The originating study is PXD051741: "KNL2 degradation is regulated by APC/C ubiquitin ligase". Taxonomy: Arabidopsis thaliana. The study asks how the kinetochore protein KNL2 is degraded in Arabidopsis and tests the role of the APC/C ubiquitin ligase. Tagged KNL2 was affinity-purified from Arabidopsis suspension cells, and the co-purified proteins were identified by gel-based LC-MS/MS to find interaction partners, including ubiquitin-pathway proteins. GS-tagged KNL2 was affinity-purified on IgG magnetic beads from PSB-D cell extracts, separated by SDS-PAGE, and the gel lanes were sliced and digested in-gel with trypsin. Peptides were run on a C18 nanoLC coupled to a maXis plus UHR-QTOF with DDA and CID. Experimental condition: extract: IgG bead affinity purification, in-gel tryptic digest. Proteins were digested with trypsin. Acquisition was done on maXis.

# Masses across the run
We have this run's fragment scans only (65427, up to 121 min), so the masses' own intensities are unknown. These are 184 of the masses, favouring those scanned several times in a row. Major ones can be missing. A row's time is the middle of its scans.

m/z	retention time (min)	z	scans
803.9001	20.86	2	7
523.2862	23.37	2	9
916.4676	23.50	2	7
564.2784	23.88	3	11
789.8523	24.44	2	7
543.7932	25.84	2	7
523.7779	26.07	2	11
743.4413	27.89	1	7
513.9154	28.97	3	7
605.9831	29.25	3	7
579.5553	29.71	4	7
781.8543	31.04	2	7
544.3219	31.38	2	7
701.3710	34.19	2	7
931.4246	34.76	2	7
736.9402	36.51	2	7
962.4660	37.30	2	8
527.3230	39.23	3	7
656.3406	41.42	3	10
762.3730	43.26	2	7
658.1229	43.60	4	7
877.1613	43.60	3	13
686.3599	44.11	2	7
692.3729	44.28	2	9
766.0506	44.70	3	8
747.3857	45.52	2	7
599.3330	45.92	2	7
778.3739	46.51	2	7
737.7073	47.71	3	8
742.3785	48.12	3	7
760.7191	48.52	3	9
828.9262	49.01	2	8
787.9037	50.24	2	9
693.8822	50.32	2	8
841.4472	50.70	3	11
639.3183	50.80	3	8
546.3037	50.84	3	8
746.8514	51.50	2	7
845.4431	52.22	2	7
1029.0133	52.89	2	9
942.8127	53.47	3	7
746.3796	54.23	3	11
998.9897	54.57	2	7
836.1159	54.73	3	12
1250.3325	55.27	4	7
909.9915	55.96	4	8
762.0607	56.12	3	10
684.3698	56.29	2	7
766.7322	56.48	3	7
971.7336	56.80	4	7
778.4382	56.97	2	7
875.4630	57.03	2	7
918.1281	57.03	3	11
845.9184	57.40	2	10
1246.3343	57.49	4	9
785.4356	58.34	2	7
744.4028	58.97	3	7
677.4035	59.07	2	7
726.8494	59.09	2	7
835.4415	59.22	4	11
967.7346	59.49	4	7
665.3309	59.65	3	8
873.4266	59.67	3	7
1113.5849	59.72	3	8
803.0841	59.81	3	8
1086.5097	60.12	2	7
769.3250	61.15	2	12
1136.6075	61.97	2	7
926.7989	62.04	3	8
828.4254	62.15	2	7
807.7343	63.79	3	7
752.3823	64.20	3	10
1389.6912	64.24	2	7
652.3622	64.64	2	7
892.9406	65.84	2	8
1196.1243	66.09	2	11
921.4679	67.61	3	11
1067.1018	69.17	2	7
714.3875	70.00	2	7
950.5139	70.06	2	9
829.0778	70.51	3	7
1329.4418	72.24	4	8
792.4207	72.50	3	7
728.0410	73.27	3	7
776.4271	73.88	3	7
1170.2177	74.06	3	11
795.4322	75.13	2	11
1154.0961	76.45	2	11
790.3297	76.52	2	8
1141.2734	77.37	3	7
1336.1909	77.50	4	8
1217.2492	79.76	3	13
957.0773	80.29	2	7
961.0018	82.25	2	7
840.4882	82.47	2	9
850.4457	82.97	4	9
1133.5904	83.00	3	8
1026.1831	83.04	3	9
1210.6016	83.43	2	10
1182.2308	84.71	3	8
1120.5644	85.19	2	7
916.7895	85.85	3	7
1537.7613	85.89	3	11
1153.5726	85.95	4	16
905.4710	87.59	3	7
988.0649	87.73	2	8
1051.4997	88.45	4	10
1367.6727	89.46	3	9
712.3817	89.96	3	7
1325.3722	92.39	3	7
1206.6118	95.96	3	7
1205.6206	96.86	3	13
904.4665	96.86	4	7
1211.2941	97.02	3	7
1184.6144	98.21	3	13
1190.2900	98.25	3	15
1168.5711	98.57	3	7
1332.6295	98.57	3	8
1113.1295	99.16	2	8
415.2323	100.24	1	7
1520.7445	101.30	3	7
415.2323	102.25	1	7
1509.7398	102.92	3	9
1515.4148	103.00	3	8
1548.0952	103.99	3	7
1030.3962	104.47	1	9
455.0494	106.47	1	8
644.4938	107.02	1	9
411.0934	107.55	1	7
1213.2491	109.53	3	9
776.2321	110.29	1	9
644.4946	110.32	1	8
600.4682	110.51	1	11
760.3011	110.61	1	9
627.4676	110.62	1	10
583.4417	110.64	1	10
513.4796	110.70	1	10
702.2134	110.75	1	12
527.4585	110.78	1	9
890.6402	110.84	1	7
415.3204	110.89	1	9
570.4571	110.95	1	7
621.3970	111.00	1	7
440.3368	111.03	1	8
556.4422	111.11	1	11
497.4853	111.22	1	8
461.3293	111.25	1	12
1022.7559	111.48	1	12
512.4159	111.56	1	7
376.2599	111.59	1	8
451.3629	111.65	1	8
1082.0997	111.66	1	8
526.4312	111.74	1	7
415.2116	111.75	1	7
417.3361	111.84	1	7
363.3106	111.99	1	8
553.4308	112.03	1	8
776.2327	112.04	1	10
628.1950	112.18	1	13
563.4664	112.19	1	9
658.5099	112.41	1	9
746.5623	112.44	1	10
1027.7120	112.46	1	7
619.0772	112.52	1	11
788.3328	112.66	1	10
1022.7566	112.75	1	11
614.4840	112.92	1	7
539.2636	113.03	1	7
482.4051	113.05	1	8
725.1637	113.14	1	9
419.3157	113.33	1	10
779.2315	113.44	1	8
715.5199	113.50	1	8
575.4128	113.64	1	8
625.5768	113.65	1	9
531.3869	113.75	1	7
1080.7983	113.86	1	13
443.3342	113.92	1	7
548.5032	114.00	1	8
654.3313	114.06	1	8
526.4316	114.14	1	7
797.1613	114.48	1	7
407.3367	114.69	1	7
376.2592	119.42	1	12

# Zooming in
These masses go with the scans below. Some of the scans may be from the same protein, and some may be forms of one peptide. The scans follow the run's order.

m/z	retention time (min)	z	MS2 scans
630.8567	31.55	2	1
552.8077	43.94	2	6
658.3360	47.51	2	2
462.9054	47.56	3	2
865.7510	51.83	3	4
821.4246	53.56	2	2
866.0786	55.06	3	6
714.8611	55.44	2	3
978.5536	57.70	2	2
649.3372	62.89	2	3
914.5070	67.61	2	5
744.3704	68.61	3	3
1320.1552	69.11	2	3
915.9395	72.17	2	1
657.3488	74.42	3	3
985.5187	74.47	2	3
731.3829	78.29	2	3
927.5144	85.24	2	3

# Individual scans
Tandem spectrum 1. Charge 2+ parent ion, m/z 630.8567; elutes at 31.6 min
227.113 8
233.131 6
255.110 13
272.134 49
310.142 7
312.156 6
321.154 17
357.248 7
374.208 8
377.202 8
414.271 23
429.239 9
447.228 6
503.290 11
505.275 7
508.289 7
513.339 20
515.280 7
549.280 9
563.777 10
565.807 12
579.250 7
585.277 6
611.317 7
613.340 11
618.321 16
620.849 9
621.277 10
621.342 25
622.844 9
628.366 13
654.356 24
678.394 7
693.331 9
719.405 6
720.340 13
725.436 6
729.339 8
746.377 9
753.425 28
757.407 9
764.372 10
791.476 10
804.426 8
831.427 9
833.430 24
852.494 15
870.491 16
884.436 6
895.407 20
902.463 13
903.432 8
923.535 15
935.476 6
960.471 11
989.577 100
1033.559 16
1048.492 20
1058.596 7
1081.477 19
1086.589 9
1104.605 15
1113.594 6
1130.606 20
Peptide matches:
1) RDPTLAVVAYR | 0.99
Fragment ions: y9 at 989.577, b2 at 272.134, b7 at 753.425, b6 at 654.356, y2-NH3 at 321.154, b8 at 852.494, b9 at 923.535, y10 at 1104.605, b2-NH3 at 255.110, y7 at 791.476, b10 at 1086.589, y4 at 508.289, a10 at 1058.596, y6 at 678.394

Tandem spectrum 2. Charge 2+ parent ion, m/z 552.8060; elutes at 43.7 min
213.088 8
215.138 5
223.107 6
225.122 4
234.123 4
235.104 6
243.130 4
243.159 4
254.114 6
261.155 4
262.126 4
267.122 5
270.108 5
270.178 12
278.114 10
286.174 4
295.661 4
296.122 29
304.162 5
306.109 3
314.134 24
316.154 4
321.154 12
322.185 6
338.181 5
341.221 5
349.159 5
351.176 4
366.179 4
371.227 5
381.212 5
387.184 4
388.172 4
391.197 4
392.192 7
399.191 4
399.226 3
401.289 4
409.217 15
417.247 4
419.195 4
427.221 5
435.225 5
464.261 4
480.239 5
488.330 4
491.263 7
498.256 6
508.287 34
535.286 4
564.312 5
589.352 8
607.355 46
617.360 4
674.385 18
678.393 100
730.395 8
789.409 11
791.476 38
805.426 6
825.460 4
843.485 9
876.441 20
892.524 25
Compared with scan 1, the neutral mass is about 156.10 Da lighter. Shared peaks include scan 1's y4, y6 and y7. Shifted by that mass: scan 1's b6 to 498.256 (b5 here).
Peptide matches:
1) DPTLAVVAYR | 0.99
Fragment ions: y6 at 678.393, y5 at 607.355, y7 at 791.476, y4 at 508.287, b3-H2O at 296.122, y8 at 892.524, b3 at 314.134, y3 at 409.217, AVV internal at 270.178, y2-NH3 at 321.154, b2 at 213.088, y4-NH3 at 491.263, y3-NH3 at 392.192, b5 at 498.256, TL internal at 215.138, b5-H2O at 480.239, b4 at 427.221, y2 at 338.181, TLA internal at 286.174, a4 at 399.226
Likely also present: DLSDGESILR (2+, m/z 552.78): y3 at 401.289, y5 at 617.360, y6 at 674.385, y7 at 789.409, y8 at 876.441

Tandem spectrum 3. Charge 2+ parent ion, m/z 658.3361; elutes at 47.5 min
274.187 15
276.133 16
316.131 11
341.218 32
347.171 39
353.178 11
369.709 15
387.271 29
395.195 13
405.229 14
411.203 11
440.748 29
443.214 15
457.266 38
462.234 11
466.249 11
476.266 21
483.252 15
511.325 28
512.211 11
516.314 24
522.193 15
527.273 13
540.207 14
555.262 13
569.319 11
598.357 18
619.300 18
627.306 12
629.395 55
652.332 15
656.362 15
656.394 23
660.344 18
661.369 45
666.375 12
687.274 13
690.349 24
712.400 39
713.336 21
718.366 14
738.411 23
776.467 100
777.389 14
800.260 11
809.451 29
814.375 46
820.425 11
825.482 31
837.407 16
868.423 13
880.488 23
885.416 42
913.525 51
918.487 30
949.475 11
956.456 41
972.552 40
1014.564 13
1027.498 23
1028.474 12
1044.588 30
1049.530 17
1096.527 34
Peptide matches:
1) DDATHFLEVIR | 0.99
Fragment ions: y6 at 776.467, y5 at 629.395, y7 at 913.525, y7²⁺ at 457.266, y3 at 387.271, y4 at 516.314, b5-H2O at 522.193, b5 at 540.207, y8 at 1014.564, b6 at 687.274, b9 at 1028.474, a5 at 512.211

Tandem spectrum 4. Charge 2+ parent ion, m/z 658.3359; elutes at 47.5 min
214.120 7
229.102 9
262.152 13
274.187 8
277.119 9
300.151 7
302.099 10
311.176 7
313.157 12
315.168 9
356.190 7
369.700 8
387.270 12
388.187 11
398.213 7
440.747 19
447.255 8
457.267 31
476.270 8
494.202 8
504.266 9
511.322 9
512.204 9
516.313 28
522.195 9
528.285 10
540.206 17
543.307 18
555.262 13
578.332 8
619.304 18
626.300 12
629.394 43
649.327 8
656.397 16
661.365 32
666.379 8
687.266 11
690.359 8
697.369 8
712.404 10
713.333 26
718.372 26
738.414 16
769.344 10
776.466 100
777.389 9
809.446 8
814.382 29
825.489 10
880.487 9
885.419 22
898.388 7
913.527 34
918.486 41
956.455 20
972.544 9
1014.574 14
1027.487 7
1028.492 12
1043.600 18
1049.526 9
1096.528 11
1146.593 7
The same precursor as scan 3 and at about the same time. Shared peaks include that scan's b6, y3, y4, y5, y6, y7, y7²⁺ and y8.
Peptide matches:
1) DDATHFLEVIR | 0.99
Fragment ions: y6 at 776.466, y5 at 629.394, y7 at 913.527, y7²⁺ at 457.267, y4 at 516.313, y9²⁺ at 543.307, b5 at 540.206, y8 at 1014.574, y3 at 387.270, b6 at 687.266, b3 at 302.099, b5-H2O at 522.195, prec-H2O²⁺ at 649.327

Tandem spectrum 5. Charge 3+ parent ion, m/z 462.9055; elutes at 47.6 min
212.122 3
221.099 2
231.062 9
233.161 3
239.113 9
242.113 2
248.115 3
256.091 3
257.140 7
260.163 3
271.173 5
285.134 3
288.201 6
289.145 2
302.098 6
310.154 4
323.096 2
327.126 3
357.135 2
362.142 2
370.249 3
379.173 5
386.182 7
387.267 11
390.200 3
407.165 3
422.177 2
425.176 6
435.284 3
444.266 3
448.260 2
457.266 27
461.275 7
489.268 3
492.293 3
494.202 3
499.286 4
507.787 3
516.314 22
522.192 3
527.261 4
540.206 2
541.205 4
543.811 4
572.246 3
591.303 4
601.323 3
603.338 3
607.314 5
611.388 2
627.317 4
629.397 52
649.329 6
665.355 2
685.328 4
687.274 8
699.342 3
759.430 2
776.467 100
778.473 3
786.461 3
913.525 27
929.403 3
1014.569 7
Relative to scan 3, this peptide measures about 71.04 Da heavier. Recurring here: that scan's y3, y4, y5, y6, y7, y7²⁺ and y8.
Peptide matches:
1) ADDATHFLEVIR | 0.99
Fragment ions: y6 at 776.467, y5 at 629.397, y7 at 913.525, y7²⁺ at 457.266, y4 at 516.314, y3 at 387.267, DD internal at 231.062, TH internal at 239.113, y8 at 1014.569, HF-CO internal at 257.140, THF internal at 386.182, DATH internal at 425.176, b3 at 302.098, y2 at 288.201, y11-H2O²⁺ at 649.329, y2-NH3 at 271.173, HFLE internal at 527.261, y4-NH3 at 499.286, FLEV internal at 489.268, HF internal at 285.134, FLE internal at 390.200, y8²⁺ at 507.787, y5-H2O at 611.388, y7-H2O²⁺ at 448.260

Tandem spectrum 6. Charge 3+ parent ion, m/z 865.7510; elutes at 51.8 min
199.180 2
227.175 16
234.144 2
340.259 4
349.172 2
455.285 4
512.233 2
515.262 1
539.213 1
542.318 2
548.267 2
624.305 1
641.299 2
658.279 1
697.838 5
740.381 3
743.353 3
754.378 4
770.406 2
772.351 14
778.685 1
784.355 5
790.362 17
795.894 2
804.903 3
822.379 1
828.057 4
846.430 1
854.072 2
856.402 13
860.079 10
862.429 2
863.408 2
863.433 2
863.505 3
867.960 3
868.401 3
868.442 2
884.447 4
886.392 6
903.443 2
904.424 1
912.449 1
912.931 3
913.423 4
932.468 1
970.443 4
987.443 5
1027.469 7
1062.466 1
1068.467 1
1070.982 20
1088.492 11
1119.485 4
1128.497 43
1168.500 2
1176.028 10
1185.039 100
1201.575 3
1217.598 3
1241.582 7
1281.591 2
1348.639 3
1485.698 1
Peptide matches:
1) IIIDSNNNPEHFLTTNPYYDSK | 0.99
Fragment ions: y20²⁺ at 1185.039, y19²⁺ at 1128.497, y18²⁺ at 1070.982, y20³⁺ at 790.362, b2 at 227.175, y6 at 772.351, y14²⁺ at 856.402, y9 at 1088.492, y20-H2O²⁺ at 1176.028, prec-NH3³⁺ at 860.079, y17²⁺ at 1027.469, y21²⁺ at 1241.582, y7 at 886.392, y8 at 987.443, b12²⁺ at 697.838, y15²⁺ at 913.423, y16²⁺ at 970.443, b13²⁺ at 754.378, b4 at 455.285, y21³⁺ at 828.057, b3 at 340.259, y19-H2O²⁺ at 1119.485, b8 at 884.447, b14²⁺ at 804.903, y11 at 1348.639, y12²⁺ at 743.353, y10 at 1201.575, b14-H2O²⁺ at 795.894, a2 at 199.180, y4 at 512.233, b16-H2O²⁺ at 903.443, y3 at 349.172, b7 at 770.406, b5 at 542.318, y2 at 234.144, PYYD internal at 539.213, y12 at 1485.698, b15-H2O²⁺ at 846.430, y15-H2O²⁺ at 904.424, b11²⁺ at 624.305, y18-NH3²⁺ at 1062.466, b16²⁺ at 912.449

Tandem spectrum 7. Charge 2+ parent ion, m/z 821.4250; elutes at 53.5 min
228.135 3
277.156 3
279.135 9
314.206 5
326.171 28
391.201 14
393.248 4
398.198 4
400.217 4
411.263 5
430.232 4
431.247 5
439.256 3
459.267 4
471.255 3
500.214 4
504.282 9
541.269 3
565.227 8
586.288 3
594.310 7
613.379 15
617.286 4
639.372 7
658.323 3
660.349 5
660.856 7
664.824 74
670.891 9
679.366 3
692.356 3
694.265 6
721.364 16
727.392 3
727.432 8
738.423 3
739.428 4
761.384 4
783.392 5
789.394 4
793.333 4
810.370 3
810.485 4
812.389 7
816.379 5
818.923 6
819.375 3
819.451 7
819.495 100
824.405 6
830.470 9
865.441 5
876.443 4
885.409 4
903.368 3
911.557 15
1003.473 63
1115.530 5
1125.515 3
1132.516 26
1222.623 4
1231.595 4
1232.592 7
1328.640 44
Peptide matches:
1) SLLPVEPLVEEC(cam)EK | 0.99
Fragment ions: y11²⁺ at 664.824, y8 at 1003.473, y11 at 1328.640, PVE internal at 326.171, y9 at 1132.516, y12²⁺ at 721.364, y4 at 565.227, b6 at 639.372, y10 isotope at 1232.592, y5 at 694.265, b3 at 314.206, b4 at 411.263, y10 at 1231.595, b4-H2O at 393.248, y6 at 793.333, LPVE internal at 439.256

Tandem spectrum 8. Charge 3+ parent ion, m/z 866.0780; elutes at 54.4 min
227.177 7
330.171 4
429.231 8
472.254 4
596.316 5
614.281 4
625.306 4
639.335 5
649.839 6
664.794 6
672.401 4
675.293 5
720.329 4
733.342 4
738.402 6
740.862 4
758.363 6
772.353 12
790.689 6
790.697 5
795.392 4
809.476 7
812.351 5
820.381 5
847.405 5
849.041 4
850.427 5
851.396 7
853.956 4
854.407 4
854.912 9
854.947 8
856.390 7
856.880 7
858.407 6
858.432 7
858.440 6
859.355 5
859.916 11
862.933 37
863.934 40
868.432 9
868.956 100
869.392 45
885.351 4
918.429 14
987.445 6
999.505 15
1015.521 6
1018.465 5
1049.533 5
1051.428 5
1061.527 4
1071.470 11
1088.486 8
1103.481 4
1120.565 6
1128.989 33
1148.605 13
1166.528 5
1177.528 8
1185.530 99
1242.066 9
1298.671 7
Peptide matches:
1) IIIDSN(deam)NNPEHFLTTNPYYDSK | 0.40
2) IIIDSNN(deam)NPEHFLTTNPYYDSK | 0.25
3) IIIDSNNN(deam)PEHFLTTNPYYDSK | 0.25
4) something else | 0.10
Fragment ions (top candidate): y20²⁺ at 1185.530, y19²⁺ at 1128.989, y6 at 772.353, y18²⁺ at 1071.470, y21²⁺ at 1242.066, IIDS internal at 429.231, y9 at 1088.486, b2 at 227.177, y14²⁺ at 856.390, y8 at 987.445, y20³⁺ at 790.689, b15-NH3²⁺ at 847.405, b6-H2O at 639.335, y5 at 675.293

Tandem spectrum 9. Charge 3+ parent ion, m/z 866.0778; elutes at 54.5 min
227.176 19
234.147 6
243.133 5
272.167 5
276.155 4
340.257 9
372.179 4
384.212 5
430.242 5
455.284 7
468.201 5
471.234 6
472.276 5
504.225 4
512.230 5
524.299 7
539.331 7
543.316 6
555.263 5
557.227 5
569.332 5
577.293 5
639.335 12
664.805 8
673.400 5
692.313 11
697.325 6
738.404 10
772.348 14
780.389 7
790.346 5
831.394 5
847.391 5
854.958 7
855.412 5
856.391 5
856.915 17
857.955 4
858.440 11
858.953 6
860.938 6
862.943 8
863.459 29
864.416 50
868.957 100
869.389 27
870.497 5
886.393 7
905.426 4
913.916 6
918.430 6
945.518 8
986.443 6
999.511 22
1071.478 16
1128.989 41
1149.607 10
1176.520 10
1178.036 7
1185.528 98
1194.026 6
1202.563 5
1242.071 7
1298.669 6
Relative to scan 6, the neutral mass is about 0.98 Da heavier. Recurring here: scan 6's b2, b3, b4, y2, y4, y6, y7 and y14²⁺. Moved by the same mass, divided by the ion's charge: scan 6's y15²⁺ to 913.916, y18²⁺ to 1071.478, y19²⁺ to 1128.989, y20²⁺ to 1185.528, y21²⁺ to 1242.071.
Peptide matches:
1) IIIDSNNN(deam)PEHFLTTNPYYDSK | 0.55
2) IIIDSN(deam)NNPEHFLTTNPYYDSK | 0.10
3) IIIDSNN(deam)NPEHFLTTNPYYDSK | 0.10
4) IIIDSNNNPEHFLTTN(deam)PYYDSK | 0.05
5) something else | 0.20
Fragment ions (top candidate): y20²⁺ at 1185.528, y19²⁺ at 1128.989, b2 at 227.176, y18²⁺ at 1071.478, y6 at 772.348, b6-NH3 at 639.335, y20-H2O²⁺ at 1176.520, b3 at 340.257, y21²⁺ at 1242.071, y7 at 886.393, b4 at 455.284, b5-H2O at 524.299, y2 at 234.147, y15²⁺ at 913.916, b15-NH3²⁺ at 847.391, y4 at 512.230, y14²⁺ at 856.391

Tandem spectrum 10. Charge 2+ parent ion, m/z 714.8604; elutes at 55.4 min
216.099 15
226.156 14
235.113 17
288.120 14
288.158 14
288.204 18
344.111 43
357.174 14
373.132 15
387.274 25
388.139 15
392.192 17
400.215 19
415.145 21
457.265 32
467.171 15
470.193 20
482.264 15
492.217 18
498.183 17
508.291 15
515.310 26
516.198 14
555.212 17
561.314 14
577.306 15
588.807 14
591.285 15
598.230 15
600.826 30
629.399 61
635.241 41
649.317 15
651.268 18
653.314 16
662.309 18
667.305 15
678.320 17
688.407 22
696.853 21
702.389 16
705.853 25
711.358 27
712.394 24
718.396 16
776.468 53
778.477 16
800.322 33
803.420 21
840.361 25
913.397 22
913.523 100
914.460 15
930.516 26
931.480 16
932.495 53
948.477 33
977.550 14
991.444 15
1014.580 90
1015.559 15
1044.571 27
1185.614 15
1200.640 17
Against scan 5, this peptide measures about 42.01 Da heavier. Recurring here: scan 5's y2, y3, y5, y6, y7, y7²⁺ and y8. Moved by the same mass: that scan's b3 to 344.111.
Peptide matches:
1) (ac)-ADDATHFLEVIR | 0.90
Fragment ions: y7 at 913.523, y8 at 1014.580, y5 at 629.399, y6 at 776.468, b3 at 344.111, b6-H2O at 635.241, b7 at 800.322, y7²⁺ at 457.265, y10²⁺ at 600.826, prec-H2O²⁺ at 705.853, y3 at 387.274, b8 at 913.397, b4 at 415.145, y2 at 288.204, y10 at 1200.640, b5-H2O at 498.183, DAT internal at 288.120, b5 at 516.198

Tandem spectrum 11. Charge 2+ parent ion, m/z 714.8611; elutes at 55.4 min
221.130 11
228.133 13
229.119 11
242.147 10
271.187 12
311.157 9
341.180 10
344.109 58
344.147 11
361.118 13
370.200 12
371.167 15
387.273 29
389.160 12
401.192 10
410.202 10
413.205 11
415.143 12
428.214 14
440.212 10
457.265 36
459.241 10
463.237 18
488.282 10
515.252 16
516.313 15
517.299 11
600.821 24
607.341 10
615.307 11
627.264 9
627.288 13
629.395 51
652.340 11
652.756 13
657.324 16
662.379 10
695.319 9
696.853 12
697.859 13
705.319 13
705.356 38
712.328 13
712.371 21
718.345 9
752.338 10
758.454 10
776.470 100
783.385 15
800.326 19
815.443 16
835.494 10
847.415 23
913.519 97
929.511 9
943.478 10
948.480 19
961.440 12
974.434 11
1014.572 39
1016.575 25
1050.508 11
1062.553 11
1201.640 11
The same precursor as scan 10 and at about the same time. The peaks in common include that scan's b7, y3, y5, y6, y7, y7²⁺, y8 and y10²⁺.
Peptide matches:
1) (ac)-ADDATHFLEVIR | 0.85
2) something else | 0.15
Fragment ions: y6 at 776.470, y7 at 913.519, b3 at 344.109, y5 at 629.395, y8 at 1014.572, y7²⁺ at 457.265, y3 at 387.273, y10²⁺ at 600.821, b7 at 800.326, y4 at 516.313, b4 at 415.143, EV internal at 229.119, y6-H2O at 758.454

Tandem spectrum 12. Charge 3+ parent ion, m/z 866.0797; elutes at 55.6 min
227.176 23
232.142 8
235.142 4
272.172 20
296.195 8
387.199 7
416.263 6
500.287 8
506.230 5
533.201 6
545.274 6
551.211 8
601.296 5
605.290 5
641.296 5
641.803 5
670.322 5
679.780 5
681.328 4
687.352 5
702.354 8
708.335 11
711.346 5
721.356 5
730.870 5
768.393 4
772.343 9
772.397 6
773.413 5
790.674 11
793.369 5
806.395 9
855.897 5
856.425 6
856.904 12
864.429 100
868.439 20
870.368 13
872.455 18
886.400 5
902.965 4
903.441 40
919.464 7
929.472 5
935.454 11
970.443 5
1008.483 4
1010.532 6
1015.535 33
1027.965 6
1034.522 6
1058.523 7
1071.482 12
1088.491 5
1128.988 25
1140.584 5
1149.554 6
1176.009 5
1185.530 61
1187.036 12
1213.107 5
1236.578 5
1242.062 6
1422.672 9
Relative to scan 6, the neutral mass is about 0.99 Da heavier. Recurring here: scan 6's b2, y6, y7, y9 and y16²⁺. Moved by the same mass, divided by the ion's charge: scan 6's y17²⁺ to 1027.965, y18²⁺ to 1071.482, y19²⁺ to 1128.988, y20²⁺ to 1185.530, y21²⁺ to 1242.062.
Peptide matches:
1) IIIDSN(deam)NNPEHFLTTNPYYDSK | 0.55
2) IIIDSNN(deam)NPEHFLTTNPYYDSK | 0.10
3) IIIDSNNN(deam)PEHFLTTNPYYDSK | 0.05
4) something else | 0.30
Fragment ions (top candidate): y20²⁺ at 1185.530, y19²⁺ at 1128.988, b2 at 227.176, y18²⁺ at 1071.482, y6 at 772.343, y17²⁺ at 1027.965, y21²⁺ at 1242.062, y7 at 886.400, y10²⁺ at 601.296, y16²⁺ at 970.443, y9 at 1088.491

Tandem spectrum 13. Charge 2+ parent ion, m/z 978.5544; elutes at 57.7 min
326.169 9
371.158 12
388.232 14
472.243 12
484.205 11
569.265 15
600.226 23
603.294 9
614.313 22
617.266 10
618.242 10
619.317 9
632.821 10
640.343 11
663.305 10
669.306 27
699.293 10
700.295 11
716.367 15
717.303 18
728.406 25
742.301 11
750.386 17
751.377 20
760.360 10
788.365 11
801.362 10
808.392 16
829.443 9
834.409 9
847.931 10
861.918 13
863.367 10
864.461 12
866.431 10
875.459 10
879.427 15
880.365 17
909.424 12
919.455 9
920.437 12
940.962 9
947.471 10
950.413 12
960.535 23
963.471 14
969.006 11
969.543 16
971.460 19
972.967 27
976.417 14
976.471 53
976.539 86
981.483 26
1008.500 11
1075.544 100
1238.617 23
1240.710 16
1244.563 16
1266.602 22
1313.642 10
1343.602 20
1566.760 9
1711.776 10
Peptide matches:
1) KFNLNVQAVNVLLDNVR | 0.60
2) something else | 0.40
Fragment ions: y11 at 1240.710, prec-H2O²⁺ at 969.543, y3 at 388.232
Likely also present: ETSAGGDVYPVEPFFDPK (2+, m/z 977.96): b8 at 717.303, y6 at 750.386, y7 at 879.427, b9 at 880.365, y9 at 1075.544, y10 at 1238.617

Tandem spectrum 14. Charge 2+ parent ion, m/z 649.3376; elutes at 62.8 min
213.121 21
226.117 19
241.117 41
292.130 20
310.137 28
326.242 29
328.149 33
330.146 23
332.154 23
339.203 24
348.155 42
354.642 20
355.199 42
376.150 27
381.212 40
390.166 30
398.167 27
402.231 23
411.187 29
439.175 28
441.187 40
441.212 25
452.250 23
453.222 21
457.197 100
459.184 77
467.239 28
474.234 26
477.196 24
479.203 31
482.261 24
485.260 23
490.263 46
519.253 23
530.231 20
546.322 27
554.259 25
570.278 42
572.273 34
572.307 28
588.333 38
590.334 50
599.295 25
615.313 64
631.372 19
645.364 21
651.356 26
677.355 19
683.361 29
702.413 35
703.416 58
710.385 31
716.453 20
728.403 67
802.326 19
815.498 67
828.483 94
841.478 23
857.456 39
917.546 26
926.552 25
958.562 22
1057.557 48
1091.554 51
Peptide matches:
1) (+26)-VDSELIYAYAK | 0.90
Fragment ions: b4 at 457.197, y6 at 728.403, y5 at 615.313, y9 at 1057.557, b5 at 570.278, b2 at 241.117, y3 at 381.212, b3 at 328.149, b6 at 683.361, b3-H2O at 310.137, b4-H2O at 439.175, y7 at 841.478, y4 at 452.250, a2 at 213.121

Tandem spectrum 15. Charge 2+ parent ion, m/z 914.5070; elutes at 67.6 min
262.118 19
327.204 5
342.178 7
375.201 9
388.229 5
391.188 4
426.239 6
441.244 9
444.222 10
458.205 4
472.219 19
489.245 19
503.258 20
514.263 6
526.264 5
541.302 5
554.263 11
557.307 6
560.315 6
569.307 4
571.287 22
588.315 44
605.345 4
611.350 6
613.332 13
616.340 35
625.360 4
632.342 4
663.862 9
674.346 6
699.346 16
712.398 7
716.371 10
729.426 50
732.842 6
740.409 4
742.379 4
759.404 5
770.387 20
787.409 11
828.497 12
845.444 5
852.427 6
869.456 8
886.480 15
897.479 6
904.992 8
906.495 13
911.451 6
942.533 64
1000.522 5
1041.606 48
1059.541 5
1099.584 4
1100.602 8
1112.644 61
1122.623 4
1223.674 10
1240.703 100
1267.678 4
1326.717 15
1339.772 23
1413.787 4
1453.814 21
Peptide matches:
1) FNLNVQAVNVLLDNVR | 0.99
Fragment ions: y11 at 1240.703, y8 at 942.533, y10 at 1112.644, y6 at 729.426, y9 at 1041.606, b5 at 588.315, y5 at 616.340, y12 at 1339.772, b5-NH3 at 571.287, y13 at 1453.814, y4 at 503.258, b7-NH3 at 770.387, b4-NH3 at 472.219, b4 at 489.245, b2 at 262.118, b6-NH3 at 699.346, b8 at 886.480, y7 at 828.497, b7 at 787.409, b6 at 716.371, y11-NH3 at 1223.674, b3 at 375.201, NLNV internal at 441.244, b8-NH3 at 869.456, y6-NH3 at 712.398, NLN internal at 342.178, a5 at 560.315, LNV internal at 327.204, y3 at 388.229, b9 at 1000.522, b10 at 1099.584

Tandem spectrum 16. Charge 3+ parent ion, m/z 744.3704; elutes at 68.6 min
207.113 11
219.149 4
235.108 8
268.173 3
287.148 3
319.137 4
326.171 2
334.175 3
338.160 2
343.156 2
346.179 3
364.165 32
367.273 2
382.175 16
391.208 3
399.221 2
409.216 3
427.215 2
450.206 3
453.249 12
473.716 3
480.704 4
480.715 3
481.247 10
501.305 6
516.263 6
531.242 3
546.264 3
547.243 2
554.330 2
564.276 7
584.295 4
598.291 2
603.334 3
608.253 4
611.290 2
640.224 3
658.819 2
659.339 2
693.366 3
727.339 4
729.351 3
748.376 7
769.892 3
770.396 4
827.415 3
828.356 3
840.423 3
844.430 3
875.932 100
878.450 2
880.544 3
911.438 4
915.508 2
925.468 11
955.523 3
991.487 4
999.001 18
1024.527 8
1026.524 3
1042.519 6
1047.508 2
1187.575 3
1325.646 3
Peptide matches:
1) FSFVPDLTHYLYTNNMLR | 0.99
Fragment ions: y14²⁺ at 875.932, b3-H2O at 364.165, y16²⁺ at 999.001, b3 at 382.175, a4 at 453.249, y15²⁺ at 925.468, a2 at 207.113, b4 at 481.247, y8 at 1024.527, b2 at 235.108, PDLTH internal at 564.276, y6 at 748.376, y4-NH3 at 516.263, y17²⁺ at 1042.519, y7 at 911.438, PDLTHY internal at 727.339, y12²⁺ isotope at 770.396, y9 at 1187.575, SFV internal at 334.175, y13²⁺ at 827.415, y12²⁺ at 769.892, PDL internal at 326.171, PDLT internal at 427.215

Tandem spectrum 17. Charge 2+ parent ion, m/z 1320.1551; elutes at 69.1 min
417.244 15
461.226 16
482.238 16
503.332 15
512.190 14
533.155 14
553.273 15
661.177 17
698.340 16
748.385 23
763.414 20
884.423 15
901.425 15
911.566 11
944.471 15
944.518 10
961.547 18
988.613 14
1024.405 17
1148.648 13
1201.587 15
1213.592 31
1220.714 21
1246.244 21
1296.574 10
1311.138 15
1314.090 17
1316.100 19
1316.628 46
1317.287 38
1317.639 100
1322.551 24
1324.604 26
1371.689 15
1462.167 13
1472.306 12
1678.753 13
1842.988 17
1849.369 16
Peptide matches:
1) VNPGNAPLVVGQLLDDEC(cam)PEDFIK | 0.90
Fragment ions: y22²⁺ at 1213.592, y6 at 748.385, b8 at 763.414, b10 at 961.547, b5 at 482.238, b6 at 553.273, prec-H2O²⁺ at 1311.138, y14 at 1678.753, b10-NH3 at 944.518

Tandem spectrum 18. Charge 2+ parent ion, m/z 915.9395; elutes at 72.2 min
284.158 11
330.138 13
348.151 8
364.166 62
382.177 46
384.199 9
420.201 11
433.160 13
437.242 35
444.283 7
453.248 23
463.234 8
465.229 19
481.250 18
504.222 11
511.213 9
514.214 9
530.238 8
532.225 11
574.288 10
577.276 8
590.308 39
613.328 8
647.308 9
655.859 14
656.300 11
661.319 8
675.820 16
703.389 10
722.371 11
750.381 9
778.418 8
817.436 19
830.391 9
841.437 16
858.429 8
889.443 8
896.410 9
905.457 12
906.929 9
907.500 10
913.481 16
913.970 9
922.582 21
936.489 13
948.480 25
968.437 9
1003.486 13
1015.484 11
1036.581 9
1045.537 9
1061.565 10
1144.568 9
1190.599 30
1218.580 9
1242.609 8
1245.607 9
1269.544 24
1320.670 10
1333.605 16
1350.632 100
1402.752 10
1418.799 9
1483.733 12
Against scan 16, the neutral mass is about 400.22 Da lighter. The peaks in common include scan 16's b3 and b4. Moved by the same mass, divided by the ion's charge: scan 16's y6 to 348.151 (y3 here), y7 to 511.213 (y4 here), y14²⁺ to 675.820 (y11²⁺ here).
Peptide matches:
1) FSFVPDLTHYLYTNN | 0.75
2) something else | 0.25
Fragment ions: y11 at 1350.632, b3-H2O at 364.166, b3 at 382.177, a4 at 453.248, b4 at 481.250, y11²⁺ at 675.820, y11-NH3 at 1333.605, y3-H2O at 330.138, b12 at 1483.733, b11 at 1320.670, prec-H2O²⁺ at 906.929, y4 at 511.213, HYLY internal at 577.276, b8-H2O at 889.443, y3 at 348.151, b4-H2O at 463.234

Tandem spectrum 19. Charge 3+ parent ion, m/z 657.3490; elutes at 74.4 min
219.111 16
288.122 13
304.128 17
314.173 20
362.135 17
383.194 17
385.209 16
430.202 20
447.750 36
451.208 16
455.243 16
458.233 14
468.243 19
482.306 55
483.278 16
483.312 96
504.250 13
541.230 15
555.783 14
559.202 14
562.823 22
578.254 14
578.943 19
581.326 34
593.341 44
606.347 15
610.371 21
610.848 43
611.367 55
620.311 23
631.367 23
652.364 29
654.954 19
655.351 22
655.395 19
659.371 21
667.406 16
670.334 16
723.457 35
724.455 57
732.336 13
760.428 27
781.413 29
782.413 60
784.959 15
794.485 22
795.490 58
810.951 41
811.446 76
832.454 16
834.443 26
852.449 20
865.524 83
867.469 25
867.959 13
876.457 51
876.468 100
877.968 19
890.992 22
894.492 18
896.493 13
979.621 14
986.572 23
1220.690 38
Peptide matches:
1) AFMTADLPHELIELLEK | 0.90
Fragment ions: y15²⁺ at 876.468, y14²⁺ isotope at 811.446, b14-H2O²⁺ at 782.413, y10²⁺ at 610.848, y14²⁺ at 810.951, y10 at 1220.690, y13²⁺ at 760.428, y15-H2O²⁺ at 867.469, y5 at 631.367, y8 at 986.572, b4 at 451.208, b12²⁺ at 670.334, b2 at 219.111, y15-NH3²⁺ at 867.959, b7-H2O at 732.336

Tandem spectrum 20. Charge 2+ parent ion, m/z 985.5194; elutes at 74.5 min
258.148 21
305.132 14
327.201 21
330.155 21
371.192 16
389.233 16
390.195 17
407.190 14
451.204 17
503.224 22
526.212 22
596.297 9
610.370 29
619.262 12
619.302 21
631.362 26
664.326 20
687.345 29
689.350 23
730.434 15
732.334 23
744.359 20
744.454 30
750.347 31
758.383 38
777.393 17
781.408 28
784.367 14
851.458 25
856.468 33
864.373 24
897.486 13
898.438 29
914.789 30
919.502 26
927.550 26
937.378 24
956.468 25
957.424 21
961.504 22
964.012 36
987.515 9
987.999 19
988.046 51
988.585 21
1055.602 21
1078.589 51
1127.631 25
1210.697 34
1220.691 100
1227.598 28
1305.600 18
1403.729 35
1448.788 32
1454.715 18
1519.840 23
Same neutral mass as scan 19, at another charge and at about the same time. The peaks in common include scan 19's b4, y5 and y10.
Peptide matches:
1) AFMTADLPHELIELLEK | 0.90
Fragment ions: y10 at 1220.691, y12 at 1448.788, b7 at 750.347, y6 at 744.454, y5 at 631.362, b7-H2O at 732.334, y13 at 1519.840, y2-H2O at 258.148, b4 at 451.204, y3 at 389.233, b6-H2O at 619.262

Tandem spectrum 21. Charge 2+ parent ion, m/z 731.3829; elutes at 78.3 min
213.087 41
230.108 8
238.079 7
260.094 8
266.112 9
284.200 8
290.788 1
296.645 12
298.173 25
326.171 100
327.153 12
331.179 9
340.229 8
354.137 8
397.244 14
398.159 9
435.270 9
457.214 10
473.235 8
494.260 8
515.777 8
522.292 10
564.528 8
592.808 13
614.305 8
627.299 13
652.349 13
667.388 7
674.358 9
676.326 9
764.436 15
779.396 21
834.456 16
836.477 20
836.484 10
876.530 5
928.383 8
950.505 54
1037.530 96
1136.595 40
Peptide matches:
1) (+26)-EGLVSDAIESFIR | 0.90
Fragment ions: b3 at 326.171, y9 at 1037.530, y8 at 950.505, b2 at 213.087, y10 at 1136.595, a3 at 298.173, y6 at 764.436, b6 at 627.299, y3 at 435.270, b5-H2O at 494.260

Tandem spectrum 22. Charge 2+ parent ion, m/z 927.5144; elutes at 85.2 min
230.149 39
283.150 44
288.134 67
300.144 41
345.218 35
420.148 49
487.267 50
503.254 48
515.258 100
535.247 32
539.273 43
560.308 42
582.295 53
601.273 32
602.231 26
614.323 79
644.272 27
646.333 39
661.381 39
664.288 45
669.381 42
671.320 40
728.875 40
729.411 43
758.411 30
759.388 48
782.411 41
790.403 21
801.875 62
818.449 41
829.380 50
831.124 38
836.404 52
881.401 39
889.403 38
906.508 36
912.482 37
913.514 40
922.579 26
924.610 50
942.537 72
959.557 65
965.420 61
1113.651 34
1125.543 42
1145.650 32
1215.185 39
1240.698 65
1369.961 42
Peptide matches:
1) (+26)-FNLNVQAVNVLLDNVR | 0.40
2) something else | 0.60
Fragment ions: b4 at 515.258, b5 at 614.323, y8 at 942.537, b2 at 288.134, y11 at 1240.698, a4 at 487.267, y4 at 503.254, y6 at 729.411, y12-H2O²⁺ at 661.381, b8 at 912.482

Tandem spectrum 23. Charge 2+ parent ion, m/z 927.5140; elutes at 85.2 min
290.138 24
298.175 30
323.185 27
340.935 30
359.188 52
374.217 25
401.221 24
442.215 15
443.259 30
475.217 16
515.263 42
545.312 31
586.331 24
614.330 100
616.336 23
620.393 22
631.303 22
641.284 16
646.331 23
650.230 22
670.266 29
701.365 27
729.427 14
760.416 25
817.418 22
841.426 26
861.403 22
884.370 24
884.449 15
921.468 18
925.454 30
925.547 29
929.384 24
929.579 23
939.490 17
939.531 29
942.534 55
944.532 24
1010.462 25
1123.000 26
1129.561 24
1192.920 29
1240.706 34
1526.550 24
Peptide matches:
1) (+26)-FNLNVQAVNVLLDNVR | 0.40
2) something else | 0.60
Fragment ions: b5 at 614.330, y8 at 942.534, b4 at 515.263, y11 at 1240.706, b3 at 401.221, y5 at 616.336, y6 at 729.427

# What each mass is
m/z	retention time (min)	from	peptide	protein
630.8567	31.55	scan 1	RDPTLAVVAYR	CHC2 (or a close relative)
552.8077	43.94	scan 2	DPTLAVVAYR	CHC2 (or a close relative)
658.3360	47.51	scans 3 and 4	DDATHFLEVIR	CHC2
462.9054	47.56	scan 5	ADDATHFLEVIR	CHC2
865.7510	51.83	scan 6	IIIDSNNNPEHFLTTNPYYDSK	CHC2 (or a close relative)
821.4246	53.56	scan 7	SLLPVEPLVEEC(cam)EK	CHC2
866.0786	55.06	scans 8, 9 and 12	IIIDSN(deam)NNPEHFLTTNPYYDSK (uncertain)	CHC2 (or a close relative), if the peptide is right
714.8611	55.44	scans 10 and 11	(ac)-ADDATHFLEVIR	CHC2
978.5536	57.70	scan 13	KFNLNVQAVNVLLDNVR (uncertain)	CHC2 (or a close relative), if the peptide is right
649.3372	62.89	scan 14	(+26)-VDSELIYAYAK	CHC2 (or a close relative)
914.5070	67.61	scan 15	FNLNVQAVNVLLDNVR	CHC2 (or a close relative)
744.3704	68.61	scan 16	FSFVPDLTHYLYTNNMLR	CHC2
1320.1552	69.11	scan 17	VNPGNAPLVVGQLLDDEC(cam)PEDFIK	CHC2 (or a close relative)
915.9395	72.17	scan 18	FSFVPDLTHYLYTNN (uncertain)	CHC2, if the peptide is right
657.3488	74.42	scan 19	AFMTADLPHELIELLEK	CHC2 (or a close relative)
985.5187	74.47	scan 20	AFMTADLPHELIELLEK	CHC2 (or a close relative)
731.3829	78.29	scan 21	(+26)-EGLVSDAIESFIR	CHC2 (or a close relative)
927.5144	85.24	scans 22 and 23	(+26)-FNLNVQAVNVLLDNVR (only a guess)	CHC2 (or a close relative), if the peptide is right

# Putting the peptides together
- Scans 1, 2, 3, 4, 5, 6, 7, 8, 10, 11, 14, 15, 16, 17, 19, 20 and 21: 12 peptides of Clathrin heavy chain 2 (CHC2, Q0WLB5). These scans cover residues 795-812, 821-844, 852-865, 896-917, 926-936, 1008-1024, 1089-1104, 1132-1156 and 1183-1193 of its 1703 residues. 8 of the peptides could also come from a close relative. Scans 9, 12, 13, 18, 22 and 23 may belong here too.